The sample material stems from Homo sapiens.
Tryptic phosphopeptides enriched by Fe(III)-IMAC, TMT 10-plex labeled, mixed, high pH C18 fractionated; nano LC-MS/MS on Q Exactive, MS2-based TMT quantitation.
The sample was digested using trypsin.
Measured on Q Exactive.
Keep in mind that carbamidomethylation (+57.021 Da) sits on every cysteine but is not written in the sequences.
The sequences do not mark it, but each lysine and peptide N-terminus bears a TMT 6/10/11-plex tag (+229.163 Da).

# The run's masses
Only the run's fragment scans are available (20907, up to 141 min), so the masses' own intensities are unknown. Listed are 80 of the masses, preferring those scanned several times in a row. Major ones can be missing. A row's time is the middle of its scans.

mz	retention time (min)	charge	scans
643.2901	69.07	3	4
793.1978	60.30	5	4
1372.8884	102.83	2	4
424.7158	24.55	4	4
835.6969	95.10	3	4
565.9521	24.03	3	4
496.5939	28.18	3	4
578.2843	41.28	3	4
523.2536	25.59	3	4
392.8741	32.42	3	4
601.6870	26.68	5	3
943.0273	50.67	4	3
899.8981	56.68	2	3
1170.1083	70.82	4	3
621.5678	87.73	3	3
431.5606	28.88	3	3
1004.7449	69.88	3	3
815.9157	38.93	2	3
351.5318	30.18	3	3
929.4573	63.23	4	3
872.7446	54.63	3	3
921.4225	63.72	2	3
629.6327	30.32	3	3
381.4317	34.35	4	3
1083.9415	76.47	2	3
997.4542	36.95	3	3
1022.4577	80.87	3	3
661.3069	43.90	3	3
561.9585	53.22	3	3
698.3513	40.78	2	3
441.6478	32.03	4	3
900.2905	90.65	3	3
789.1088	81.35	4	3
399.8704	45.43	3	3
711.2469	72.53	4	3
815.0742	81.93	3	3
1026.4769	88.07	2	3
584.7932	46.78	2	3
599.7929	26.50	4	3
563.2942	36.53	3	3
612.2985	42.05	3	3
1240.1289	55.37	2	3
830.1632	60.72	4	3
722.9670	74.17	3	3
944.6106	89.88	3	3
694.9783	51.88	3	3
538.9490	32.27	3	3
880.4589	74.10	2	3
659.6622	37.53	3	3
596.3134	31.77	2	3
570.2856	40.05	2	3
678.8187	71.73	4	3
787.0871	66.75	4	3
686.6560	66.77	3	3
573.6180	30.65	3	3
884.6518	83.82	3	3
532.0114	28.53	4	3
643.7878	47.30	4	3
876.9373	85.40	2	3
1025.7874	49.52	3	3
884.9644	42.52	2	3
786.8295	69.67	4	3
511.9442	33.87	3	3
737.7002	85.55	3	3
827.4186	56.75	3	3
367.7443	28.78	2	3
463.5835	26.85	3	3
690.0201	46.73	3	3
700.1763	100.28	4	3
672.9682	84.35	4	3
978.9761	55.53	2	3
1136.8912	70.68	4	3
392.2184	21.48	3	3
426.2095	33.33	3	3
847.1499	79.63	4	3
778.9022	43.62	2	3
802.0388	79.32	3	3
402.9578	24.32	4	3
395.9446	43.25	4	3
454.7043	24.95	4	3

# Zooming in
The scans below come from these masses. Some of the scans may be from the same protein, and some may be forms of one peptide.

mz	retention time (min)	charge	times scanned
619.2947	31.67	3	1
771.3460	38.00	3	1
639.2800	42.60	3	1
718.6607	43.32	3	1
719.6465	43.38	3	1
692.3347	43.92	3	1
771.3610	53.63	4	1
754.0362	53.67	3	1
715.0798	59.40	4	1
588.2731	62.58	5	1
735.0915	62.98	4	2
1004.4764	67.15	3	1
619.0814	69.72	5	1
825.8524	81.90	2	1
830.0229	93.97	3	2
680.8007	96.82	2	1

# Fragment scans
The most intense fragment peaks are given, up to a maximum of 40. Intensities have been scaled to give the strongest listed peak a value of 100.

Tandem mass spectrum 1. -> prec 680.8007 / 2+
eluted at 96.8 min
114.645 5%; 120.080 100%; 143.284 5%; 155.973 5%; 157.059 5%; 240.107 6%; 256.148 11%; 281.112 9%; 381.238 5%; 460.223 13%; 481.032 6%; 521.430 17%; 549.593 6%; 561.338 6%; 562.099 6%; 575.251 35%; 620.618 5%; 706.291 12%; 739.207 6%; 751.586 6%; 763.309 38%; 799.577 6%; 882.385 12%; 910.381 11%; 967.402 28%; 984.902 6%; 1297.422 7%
Annotated peaks:
* 281.112 = y2
* 460.223 = b2
* 575.251 = b3
* 706.291 = b4
* 763.309 = b5
* 910.381 = b6
* 967.402 = b7
* 882.385 = a6
* 120.080 = F immonium
Leading candidate: DDDMGFGLFD (confidence 0.99)

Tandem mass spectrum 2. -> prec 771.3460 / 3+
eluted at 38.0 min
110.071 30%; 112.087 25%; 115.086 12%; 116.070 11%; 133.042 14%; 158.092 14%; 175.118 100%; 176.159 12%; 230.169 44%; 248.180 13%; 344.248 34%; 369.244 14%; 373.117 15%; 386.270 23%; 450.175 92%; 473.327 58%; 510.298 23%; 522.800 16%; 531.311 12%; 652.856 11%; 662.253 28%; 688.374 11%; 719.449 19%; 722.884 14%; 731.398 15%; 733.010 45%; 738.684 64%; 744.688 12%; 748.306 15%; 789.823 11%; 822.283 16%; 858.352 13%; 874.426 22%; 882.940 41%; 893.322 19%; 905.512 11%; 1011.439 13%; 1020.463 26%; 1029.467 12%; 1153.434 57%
Annotated peaks:
* 175.118 = y1
* 450.175 = y3
* 662.253 = y5
* 822.283 = y6
* 893.322 = y7
* 1153.434 = y9
* 748.306 = y12^2
* 386.270 = b1
* 158.092 = y1-NH3
* 789.823 = y13-H3PO4^2
* 858.352 = y14-H3PO4^2
* 719.449 = b4-H3PO4
* 905.512 = b6-H3PO4
* 531.311 = b7-H3PO4^2
* 882.940 = b13-H3PO4^2
* 1020.463 = b15-H3PO4^2
* 738.684 = p-H3PO4^3
* 373.117 = internal-CPD
* 110.071 = H immonium
* 112.087 = R-NH3 immonium
* 133.042 = C(cam) immonium
* 230.169 = intact tag
Leading candidate: RIHT(ph)GERPYACPDCDR (confidence 0.99)

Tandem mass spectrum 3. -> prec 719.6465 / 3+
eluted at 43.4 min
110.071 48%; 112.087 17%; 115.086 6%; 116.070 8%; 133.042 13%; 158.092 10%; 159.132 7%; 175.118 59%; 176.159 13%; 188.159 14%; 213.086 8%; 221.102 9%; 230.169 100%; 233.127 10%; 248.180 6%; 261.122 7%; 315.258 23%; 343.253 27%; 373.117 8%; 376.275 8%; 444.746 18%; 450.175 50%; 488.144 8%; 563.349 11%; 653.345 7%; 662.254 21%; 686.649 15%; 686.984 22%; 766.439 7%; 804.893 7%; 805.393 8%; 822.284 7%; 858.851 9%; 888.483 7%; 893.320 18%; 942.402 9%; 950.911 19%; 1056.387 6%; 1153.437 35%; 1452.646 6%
Annotated peaks:
* 175.118 = y1
* 450.175 = y3
* 662.254 = y5
* 822.284 = y6
* 893.320 = y7
* 1056.387 = y8
* 1153.437 = y9
* 343.253 = b1
* 158.092 = y1-NH3
* 563.349 = b3-H3PO4
* 804.893 = b12-H3PO4^2
* 315.258 = a1
* 686.649 = p-H3PO4^3
* 213.086 = internal-PD
* 233.127 = internal-PY-CO
* 261.122 = internal-PY
* 373.117 = internal-CPD
* 488.144 = internal-PDCD
* 110.071 = H immonium
* 112.087 = R-NH3 immonium
* 133.042 = C(cam) immonium
* 230.169 = intact tag
* 686.984 = p-H3PO4^3 13C
* 805.393 = b12-H3PO4^2 13C
Leading candidate: IHT(ph)GERPYACPDCDR via the M+1 peak (confidence 0.99)

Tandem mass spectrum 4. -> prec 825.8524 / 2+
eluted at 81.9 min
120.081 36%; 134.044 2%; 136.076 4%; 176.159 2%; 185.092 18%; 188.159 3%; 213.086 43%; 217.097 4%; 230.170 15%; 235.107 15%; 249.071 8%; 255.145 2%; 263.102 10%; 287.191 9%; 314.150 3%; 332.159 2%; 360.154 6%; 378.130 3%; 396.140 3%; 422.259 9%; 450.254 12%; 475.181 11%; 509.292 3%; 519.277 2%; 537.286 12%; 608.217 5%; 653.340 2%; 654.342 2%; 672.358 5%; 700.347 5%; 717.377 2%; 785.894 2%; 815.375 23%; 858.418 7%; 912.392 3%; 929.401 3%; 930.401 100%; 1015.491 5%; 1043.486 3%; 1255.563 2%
Annotated peaks:
* 134.044 = y1
* 249.071 = y2
* 396.140 = y3
* 608.217 = y5
* 287.191 = b1
* 450.254 = b2
* 537.286 = b3
* 700.347 = b4
* 815.375 = b5
* 930.401 = b6
* 1043.486 = b7
* 1255.563 = b9
* 378.130 = y3-H2O
* 519.277 = b3-H2O
* 912.392 = b6-H2O
* 422.259 = a2
* 509.292 = a3
* 672.358 = a4
* 1015.491 = a7
* 185.092 = internal-PD-CO
* 213.086 = internal-PD
* 235.107 = internal-DF-CO
* 263.102 = internal-DF
* 360.154 = internal-PDF
* 475.181 = internal-PDFD
* 120.081 = F immonium
* 136.076 = Y immonium
* 230.170 = intact tag
Leading candidate: GYSYDDIPDFDD (confidence 0.99)

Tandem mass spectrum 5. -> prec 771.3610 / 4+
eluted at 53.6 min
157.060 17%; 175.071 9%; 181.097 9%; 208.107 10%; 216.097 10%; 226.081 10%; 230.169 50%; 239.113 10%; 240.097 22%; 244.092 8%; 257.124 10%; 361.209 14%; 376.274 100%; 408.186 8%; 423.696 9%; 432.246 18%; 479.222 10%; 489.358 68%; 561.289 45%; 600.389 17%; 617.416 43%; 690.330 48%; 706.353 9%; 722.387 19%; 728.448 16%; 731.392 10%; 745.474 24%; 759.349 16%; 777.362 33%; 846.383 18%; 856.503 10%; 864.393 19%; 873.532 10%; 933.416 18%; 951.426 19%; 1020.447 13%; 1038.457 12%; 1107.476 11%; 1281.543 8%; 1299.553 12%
Annotated peaks:
* 376.274 = y1
* 489.358 = y2
* 617.416 = y3
* 745.474 = y4
* 873.532 = y5
* 361.209 = b1
* 432.246 = b2
* 561.289 = b3
* 690.330 = b4
* 777.362 = b5
* 864.393 = b6
* 951.426 = b7
* 1038.457 = b8
* 1299.553 = b11
* 600.389 = y3-NH3
* 728.448 = y4-NH3
* 856.503 = y5-NH3
* 759.349 = b5-H2O
* 846.383 = b6-H2O
* 933.416 = b7-H2O
* 1020.447 = b8-H2O
* 1107.476 = b9-H2O
* 1281.543 = b11-H2O
* 157.060 = internal-SS-H2O
* 175.071 = internal-SS
* 216.097 = internal-SQ
* 257.124 = internal-QQ
* 230.169 = intact tag
Leading candidate: MAEESSSSSSSSS(ph)PTAATSQQQQLK (confidence 0.55); alternatively MAEESSSSSSSSSPTAATS(ph)QQQQLK (confidence 0.10); alternatively MAEESSSSSSSSSPTAAT(ph)SQQQQLK (confidence 0.10); alternatively MAEESSSSSSSSSPT(ph)AATSQQQQLK (confidence 0.05)

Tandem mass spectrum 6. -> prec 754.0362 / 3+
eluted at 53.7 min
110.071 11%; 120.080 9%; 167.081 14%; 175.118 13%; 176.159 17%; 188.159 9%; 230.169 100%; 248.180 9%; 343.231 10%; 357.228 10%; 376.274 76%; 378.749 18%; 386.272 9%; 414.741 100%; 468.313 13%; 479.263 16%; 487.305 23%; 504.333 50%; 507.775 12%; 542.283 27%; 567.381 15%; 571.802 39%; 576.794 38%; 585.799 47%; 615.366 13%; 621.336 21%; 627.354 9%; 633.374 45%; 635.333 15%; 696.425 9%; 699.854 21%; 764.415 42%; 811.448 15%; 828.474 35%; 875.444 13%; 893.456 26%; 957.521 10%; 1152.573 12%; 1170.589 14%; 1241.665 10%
Annotated peaks:
* 376.274 = y1
* 504.333 = y2
* 633.374 = y3
* 764.415 = y4
* 893.456 = y5
* 386.272 = b1
* 357.228 = b4^2
* 828.474 = b5
* 414.741 = b5^2
* 957.521 = b6
* 479.263 = b6^2
* 507.775 = b7^2
* 487.305 = y2-NH3
* 615.366 = y3-H2O
* 875.444 = y5-H2O
* 468.313 = b2-NH3
* 567.381 = b3-NH3
* 696.425 = b4-NH3
* 811.448 = b5-NH3
* 542.283 = b8-H3PO4^2
* 1170.589 = b9-H3PO4
* 585.799 = b9-H3PO4^2
* 635.333 = b10-H3PO4^2
* 699.854 = b11-H3PO4^2
* 230.169 = intact tag
Leading candidate: RVVEDEGS(ph)SVEMEQK (confidence 0.85); alternatively RVVEDEGSS(ph)VEMEQK (confidence 0.15)

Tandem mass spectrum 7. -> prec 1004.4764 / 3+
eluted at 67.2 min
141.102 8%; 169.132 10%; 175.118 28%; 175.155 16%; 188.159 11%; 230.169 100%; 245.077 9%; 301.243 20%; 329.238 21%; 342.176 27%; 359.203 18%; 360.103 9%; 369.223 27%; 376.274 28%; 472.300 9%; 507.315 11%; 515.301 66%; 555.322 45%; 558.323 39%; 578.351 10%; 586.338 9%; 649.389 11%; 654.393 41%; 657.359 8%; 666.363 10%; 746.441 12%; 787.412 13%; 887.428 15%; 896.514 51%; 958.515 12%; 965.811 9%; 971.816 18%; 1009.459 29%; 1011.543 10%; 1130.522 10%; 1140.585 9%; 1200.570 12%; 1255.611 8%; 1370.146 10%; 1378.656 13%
Annotated peaks:
* 175.118 = y1
* 359.203 = y3
* 555.322 = y5
* 654.393 = y6
* 896.514 = y8
* 1011.543 = y9
* 1140.585 = y10
* 1255.611 = y11
* 329.238 = b1
* 515.301 = b3
* 586.338 = b4
* 472.300 = b5^2
* 558.323 = b7^2
* 666.363 = b9^2
* 342.176 = y3-NH3
* 657.359 = b9-H2O^2
* 887.428 = b13-H3PO4^2
* 1009.459 = b15-H3PO4^2
* 1130.522 = b17-H3PO4^2
* 1370.146 = b22-H3PO4^2
* 301.243 = a1
* 971.816 = p-H3PO4^3
* 245.077 = internal-ED
* 360.103 = internal-DED
* 230.169 = intact tag
Leading candidate: VADAKGDSES(ph)EEDEDLEVPVPSR (confidence 0.60); alternatively VADAKGDS(ph)ESEEDEDLEVPVPSR (confidence 0.40)

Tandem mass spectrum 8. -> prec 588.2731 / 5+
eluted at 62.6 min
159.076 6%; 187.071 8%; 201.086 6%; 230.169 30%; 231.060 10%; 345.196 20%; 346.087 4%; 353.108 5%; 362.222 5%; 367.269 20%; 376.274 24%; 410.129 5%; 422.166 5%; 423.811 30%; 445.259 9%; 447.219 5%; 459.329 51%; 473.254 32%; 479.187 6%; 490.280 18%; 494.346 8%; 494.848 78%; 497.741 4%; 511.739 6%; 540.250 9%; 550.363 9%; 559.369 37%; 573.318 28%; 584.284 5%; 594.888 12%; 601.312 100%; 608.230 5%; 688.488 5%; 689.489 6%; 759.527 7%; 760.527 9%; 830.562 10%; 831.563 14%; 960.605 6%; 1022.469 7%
Annotated peaks:
* 376.274 = y1
* 367.269 = y2^2
* 423.811 = y3^2
* 459.329 = y4^2
* 494.848 = y5^2
* 559.369 = y6^2
* 594.888 = y7^2
* 345.196 = b1
* 473.254 = b2
* 601.312 = b3
* 550.363 = y6-H2O^2
* 584.284 = b3-NH3
* 445.259 = a2
* 573.318 = a3
* 159.076 = internal-EG-CO
* 187.071 = internal-EG
* 201.086 = internal-AE
* 231.060 = internal-DD
* 346.087 = internal-DDD
* 230.169 = intact tag
Leading candidate: DQQPS(ph)GS(ph)EGEDDDAEAALKK (confidence 0.99)

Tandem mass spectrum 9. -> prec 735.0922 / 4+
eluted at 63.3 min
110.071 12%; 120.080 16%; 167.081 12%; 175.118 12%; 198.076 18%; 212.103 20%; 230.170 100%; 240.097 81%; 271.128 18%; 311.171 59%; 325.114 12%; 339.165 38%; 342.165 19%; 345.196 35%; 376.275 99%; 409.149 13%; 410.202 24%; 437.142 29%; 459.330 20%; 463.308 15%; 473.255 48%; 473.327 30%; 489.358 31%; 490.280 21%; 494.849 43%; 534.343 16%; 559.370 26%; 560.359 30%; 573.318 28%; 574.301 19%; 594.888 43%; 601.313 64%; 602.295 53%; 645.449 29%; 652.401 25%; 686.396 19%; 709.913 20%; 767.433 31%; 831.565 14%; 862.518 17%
The same neutral mass as scan 8, in a different charge state. The peaks in common include scan 8's b1, b2, b3, y1, y4^2, y5^2, y6^2 and y7^2.
Annotated peaks:
* 376.275 = y1
* 459.330 = y4^2
* 494.849 = y5^2
* 559.370 = y6^2
* 594.888 = y7^2
* 652.401 = y8^2
* 709.913 = y9^2
* 767.433 = y10^2
* 345.196 = b1
* 473.255 = b2
* 601.313 = b3
* 573.318 = a3
* 230.170 = intact tag
Leading candidate: DQQPS(ph)GS(ph)EGEDDDAEAALKK (confidence 0.98)

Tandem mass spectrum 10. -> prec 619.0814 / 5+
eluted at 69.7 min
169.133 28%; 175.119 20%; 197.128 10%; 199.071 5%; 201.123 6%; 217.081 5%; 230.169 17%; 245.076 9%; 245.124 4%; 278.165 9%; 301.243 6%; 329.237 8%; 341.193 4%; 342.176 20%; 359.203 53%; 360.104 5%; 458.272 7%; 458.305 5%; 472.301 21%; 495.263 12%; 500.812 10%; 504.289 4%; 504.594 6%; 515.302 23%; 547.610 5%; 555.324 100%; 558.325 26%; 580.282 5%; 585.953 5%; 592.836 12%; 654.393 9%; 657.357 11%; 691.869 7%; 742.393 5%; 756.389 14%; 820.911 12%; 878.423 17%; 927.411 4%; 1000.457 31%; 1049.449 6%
Annotated peaks:
* 175.119 = y1
* 359.203 = y3
* 458.272 = y4
* 555.324 = y5
* 278.165 = y5^2
* 654.393 = y6
* 329.237 = b1
* 515.302 = b3
* 472.301 = b5^2
* 500.812 = b6^2
* 558.325 = b7^2
* 245.124 = y2-NH3
* 341.193 = y3-H2O
* 342.176 = y3-NH3
* 592.836 = b8-H3PO4^2
* 657.357 = b9-H3PO4^2
* 927.411 = b13-H3PO4^2
* 1049.449 = b15-H3PO4^2
* 301.243 = a1
* 169.133 = internal-VP-CO
* 197.128 = internal-VP
* 217.081 = internal-ED-CO
* 245.076 = internal-ED
* 360.104 = internal-DED
* 230.169 = intact tag
Leading candidate: VADAKGDS(ph)ES(ph)EEDEDLEVPVPSR (confidence 0.99)

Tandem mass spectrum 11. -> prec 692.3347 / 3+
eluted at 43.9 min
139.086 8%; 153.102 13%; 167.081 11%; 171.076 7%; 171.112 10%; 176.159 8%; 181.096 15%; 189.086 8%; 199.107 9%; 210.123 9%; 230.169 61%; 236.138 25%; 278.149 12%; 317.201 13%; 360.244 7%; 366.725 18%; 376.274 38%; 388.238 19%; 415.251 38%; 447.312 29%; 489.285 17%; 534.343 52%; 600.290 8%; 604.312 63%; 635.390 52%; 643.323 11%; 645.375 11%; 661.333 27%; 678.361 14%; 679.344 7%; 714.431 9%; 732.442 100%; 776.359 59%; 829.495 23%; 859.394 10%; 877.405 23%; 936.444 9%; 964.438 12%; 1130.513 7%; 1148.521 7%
Annotated peaks:
* 376.274 = y1
* 447.312 = y2
* 534.343 = y3
* 635.390 = y4
* 732.442 = y5
* 366.725 = y5^2
* 829.495 = y6
* 415.251 = y6^2
* 317.201 = b1
* 388.238 = b2
* 489.285 = b3
* 604.312 = b4
* 661.333 = b5
* 776.359 = b6
* 877.405 = b7
* 714.431 = y5-H2O
* 643.323 = b5-H2O
* 859.394 = b7-H2O
* 1148.521 = b10-H3PO4
* 360.244 = a2
* 171.076 = internal-TS-H2O
* 171.112 = internal-TP-CO
* 181.096 = internal-TP-H2O
* 189.086 = internal-TS
* 199.107 = internal-TP
* 230.169 = intact tag
Leading candidate: SATDGN(deam)TS(ph)TTPPTSAK (confidence 0.90)

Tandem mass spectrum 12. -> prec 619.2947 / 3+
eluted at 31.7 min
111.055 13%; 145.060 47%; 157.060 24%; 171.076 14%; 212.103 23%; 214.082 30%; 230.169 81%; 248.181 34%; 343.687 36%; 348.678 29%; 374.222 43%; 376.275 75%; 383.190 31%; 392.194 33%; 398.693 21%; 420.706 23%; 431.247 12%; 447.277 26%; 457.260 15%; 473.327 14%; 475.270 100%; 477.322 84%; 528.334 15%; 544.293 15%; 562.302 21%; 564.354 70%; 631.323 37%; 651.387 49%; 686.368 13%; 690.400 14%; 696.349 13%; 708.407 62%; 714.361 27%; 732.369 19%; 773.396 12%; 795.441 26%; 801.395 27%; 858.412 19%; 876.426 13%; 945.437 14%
Annotated peaks:
* 376.275 = y1
* 477.322 = y2
* 564.354 = y3
* 651.387 = y4
* 708.407 = y5
* 795.441 = y6
* 374.222 = b2
* 475.270 = b3
* 562.302 = b4
* 690.400 = y5-H2O
* 457.260 = b3-H2O
* 544.293 = b4-H2O
* 631.323 = b5-H3PO4
* 732.369 = b6-H3PO4
* 876.426 = b8-H3PO4
* 447.277 = a3
* 145.060 = internal-SG
* 230.169 = intact tag
Leading candidate: GSTSS(ph)TSGSSGSSTK (confidence 0.55); alternatively GSTSSTS(ph)GSSGSSTK (confidence 0.20); alternatively GSTSST(ph)SGSSGSSTK (confidence 0.15)

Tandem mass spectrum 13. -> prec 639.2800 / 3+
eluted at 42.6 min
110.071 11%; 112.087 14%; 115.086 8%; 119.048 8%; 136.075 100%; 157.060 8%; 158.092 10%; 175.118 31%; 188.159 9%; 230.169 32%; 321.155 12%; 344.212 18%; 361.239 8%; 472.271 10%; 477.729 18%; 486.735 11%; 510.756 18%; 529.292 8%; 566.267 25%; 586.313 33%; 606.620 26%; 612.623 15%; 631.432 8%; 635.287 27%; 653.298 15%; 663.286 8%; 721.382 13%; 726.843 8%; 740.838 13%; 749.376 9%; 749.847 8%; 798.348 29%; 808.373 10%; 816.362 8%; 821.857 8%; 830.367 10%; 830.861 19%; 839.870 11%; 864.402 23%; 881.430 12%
Annotated peaks:
* 175.118 = y1
* 566.267 = y5
* 344.212 = b1
* 472.271 = b2
* 529.292 = b3
* 586.313 = b4
* 749.376 = b5
* 864.402 = b6
* 510.756 = b7^2
* 158.092 = y1-NH3
* 321.155 = y2-NH3
* 635.287 = y6-H3PO4
* 798.348 = y7-H3PO4
* 477.729 = y8-H3PO4^2
* 740.838 = b12-H3PO4^2
* 721.382 = a5
* 606.620 = p-H3PO4^3
* 112.087 = R-NH3 immonium
* 136.075 = Y immonium
* 230.169 = intact tag
Leading candidate: NQGGYDRYS(ph)GGNYR (confidence 0.98)

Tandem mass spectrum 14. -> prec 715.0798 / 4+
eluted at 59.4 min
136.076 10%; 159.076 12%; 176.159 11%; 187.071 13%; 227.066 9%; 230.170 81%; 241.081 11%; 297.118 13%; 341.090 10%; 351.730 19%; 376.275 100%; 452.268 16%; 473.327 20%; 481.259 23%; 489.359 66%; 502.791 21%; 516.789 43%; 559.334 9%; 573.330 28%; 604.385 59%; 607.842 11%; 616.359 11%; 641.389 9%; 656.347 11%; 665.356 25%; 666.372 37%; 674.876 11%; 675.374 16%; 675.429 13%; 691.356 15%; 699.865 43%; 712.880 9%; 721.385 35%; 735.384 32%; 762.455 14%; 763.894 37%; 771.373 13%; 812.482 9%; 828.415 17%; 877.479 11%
Annotated peaks:
* 376.275 = y1
* 489.359 = y2
* 604.385 = y3
* 675.429 = y4
* 762.455 = y5
* 877.479 = y6
* 351.730 = b2^2
* 452.268 = b4^2
* 516.789 = b5^2
* 573.330 = b6^2
* 607.842 = b7-H3PO4^2
* 665.356 = b8-H3PO4^2
* 159.076 = internal-SA
* 187.071 = internal-GE
* 230.170 = intact tag
Leading candidate: KDSNELS(ph)DS(ph)AGEEDSADLK (confidence 0.99)

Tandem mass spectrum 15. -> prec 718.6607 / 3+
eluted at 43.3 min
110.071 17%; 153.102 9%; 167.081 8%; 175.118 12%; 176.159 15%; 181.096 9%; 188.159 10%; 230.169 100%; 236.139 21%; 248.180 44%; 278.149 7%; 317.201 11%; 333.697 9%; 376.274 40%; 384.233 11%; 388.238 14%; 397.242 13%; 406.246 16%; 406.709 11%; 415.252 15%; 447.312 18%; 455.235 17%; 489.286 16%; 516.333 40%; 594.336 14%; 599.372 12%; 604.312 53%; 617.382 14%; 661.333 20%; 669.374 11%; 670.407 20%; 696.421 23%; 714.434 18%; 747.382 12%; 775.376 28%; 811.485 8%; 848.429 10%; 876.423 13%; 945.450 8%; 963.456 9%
Relative to scan 11, the neutral mass is about 78.98 Da heavier. Recurring here: that scan's b1, b2, b3, b4, b5, y1 and y2.
Annotated peaks:
* 376.274 = y1
* 447.312 = y2
* 406.709 = y5^2
* 455.235 = y6^2
* 317.201 = b1
* 388.238 = b2
* 489.286 = b3
* 604.312 = b4
* 661.333 = b5
* 775.376 = b6
* 876.423 = b7
* 963.456 = b8
* 516.333 = y3-H3PO4
* 617.382 = y4-H3PO4
* 714.434 = y5-H3PO4
* 811.485 = y6-H3PO4
* 406.246 = y6-H3PO4^2
* 945.450 = b8-H2O
* 747.382 = a6
* 848.429 = a7
* 230.169 = intact tag
Leading candidate: SATDGNTSTT(ph)PPTS(ph)AK (confidence 0.80); alternatively SATDGNTST(ph)TPPTS(ph)AK (confidence 0.10)

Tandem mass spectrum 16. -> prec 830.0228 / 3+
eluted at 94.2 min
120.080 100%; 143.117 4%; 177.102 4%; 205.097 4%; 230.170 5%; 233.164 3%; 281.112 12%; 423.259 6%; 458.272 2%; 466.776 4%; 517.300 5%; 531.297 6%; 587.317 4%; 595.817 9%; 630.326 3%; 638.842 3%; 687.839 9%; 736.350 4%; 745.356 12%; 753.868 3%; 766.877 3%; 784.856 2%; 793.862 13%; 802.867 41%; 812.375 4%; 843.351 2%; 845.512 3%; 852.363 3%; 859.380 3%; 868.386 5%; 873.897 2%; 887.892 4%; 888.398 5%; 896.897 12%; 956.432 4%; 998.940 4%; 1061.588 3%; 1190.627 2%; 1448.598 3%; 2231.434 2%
Annotated peaks:
* 281.112 = y2
* 845.512 = b3
* 423.259 = b3^2
* 466.776 = b4^2
* 1061.588 = b5
* 531.297 = b5^2
* 1190.627 = b6
* 595.817 = b6^2
* 630.326 = b7-H3PO4^2
* 687.839 = b8-H3PO4^2
* 745.356 = b9-H3PO4^2
* 802.867 = b10-H3PO4^2
* 843.351 = b10-NH3^2
* 868.386 = b11-H3PO4^2
* 896.897 = b12-H3PO4^2
* 998.940 = b14-H3PO4^2
* 177.102 = internal-GF-CO
* 205.097 = internal-GF
* 120.080 = F immonium
* 230.170 = intact tag
Leading candidate: KEESEES(ph)DDDMGFGLFD (confidence 0.99)

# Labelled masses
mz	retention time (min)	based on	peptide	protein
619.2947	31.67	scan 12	GSTSS(ph)TSGSSGSSTK (site uncertain)	SLTM
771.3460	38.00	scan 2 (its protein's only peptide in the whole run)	RIHT(ph)GERPYACPDCDR	REPIN1 (rests on one peptide)
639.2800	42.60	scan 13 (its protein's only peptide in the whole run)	NQGGYDRYS(ph)GGNYR	RBM3 (rests on one peptide)
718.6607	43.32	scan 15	SATDGNTSTT(ph)PPTS(ph)AK (site uncertain)	CUL4B
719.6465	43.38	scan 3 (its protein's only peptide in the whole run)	IHT(ph)GERPYACPDCDR via the M+1 peak	REPIN1 (rests on one peptide)
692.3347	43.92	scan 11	SATDGN(deam)TS(ph)TTPPTSAK	CUL4B
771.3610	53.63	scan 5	MAEESSSSSSSSS(ph)PTAATSQQQQLK (site uncertain)	CUL4B
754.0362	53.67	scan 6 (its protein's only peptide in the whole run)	RVVEDEGS(ph)SVEMEQK (site uncertain)	CCDC82 (rests on one peptide)
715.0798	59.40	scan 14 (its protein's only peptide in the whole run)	KDSNELS(ph)DS(ph)AGEEDSADLK	MORC2 (rests on one peptide)
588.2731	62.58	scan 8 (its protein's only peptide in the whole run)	DQQPS(ph)GS(ph)EGEDDDAEAALKK	THUMPD1 (rests on one peptide)
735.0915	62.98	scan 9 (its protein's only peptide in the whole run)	DQQPS(ph)GS(ph)EGEDDDAEAALKK	THUMPD1 (rests on one peptide)
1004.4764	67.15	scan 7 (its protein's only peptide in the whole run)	VADAKGDSES(ph)EEDEDLEVPVPSR (site uncertain)	PRKAR2A (rests on one peptide)
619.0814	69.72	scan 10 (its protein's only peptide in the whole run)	VADAKGDS(ph)ES(ph)EEDEDLEVPVPSR	PRKAR2A (rests on one peptide)
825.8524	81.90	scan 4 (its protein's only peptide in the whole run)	GYSYDDIPDFDD	TMEM230 (rests on one peptide)
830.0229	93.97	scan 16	KEESEES(ph)DDDMGFGLFD	RPLP2 (or a close relative)
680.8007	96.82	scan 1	DDDMGFGLFD	RPLP2 (or a close relative)

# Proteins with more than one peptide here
- Scans 1 and 16: 2 peptides of Large ribosomal subunit protein P2 (RPLP2, P05387). These scans cover residues 99-115 of its 115 residues. Each could also come from a close relative.
- Scans 2 and 3: 2 peptides of DNA-binding protein REPIN1 (REPIN1, Q9BWE0). These scans cover residues 507-522 of its 567 residues.
- Scans 5, 11 and 15: 2 peptides of Cullin-4B (CUL4B, Q13620). These scans cover residues 40-55 and 134-158 of its 913 residues.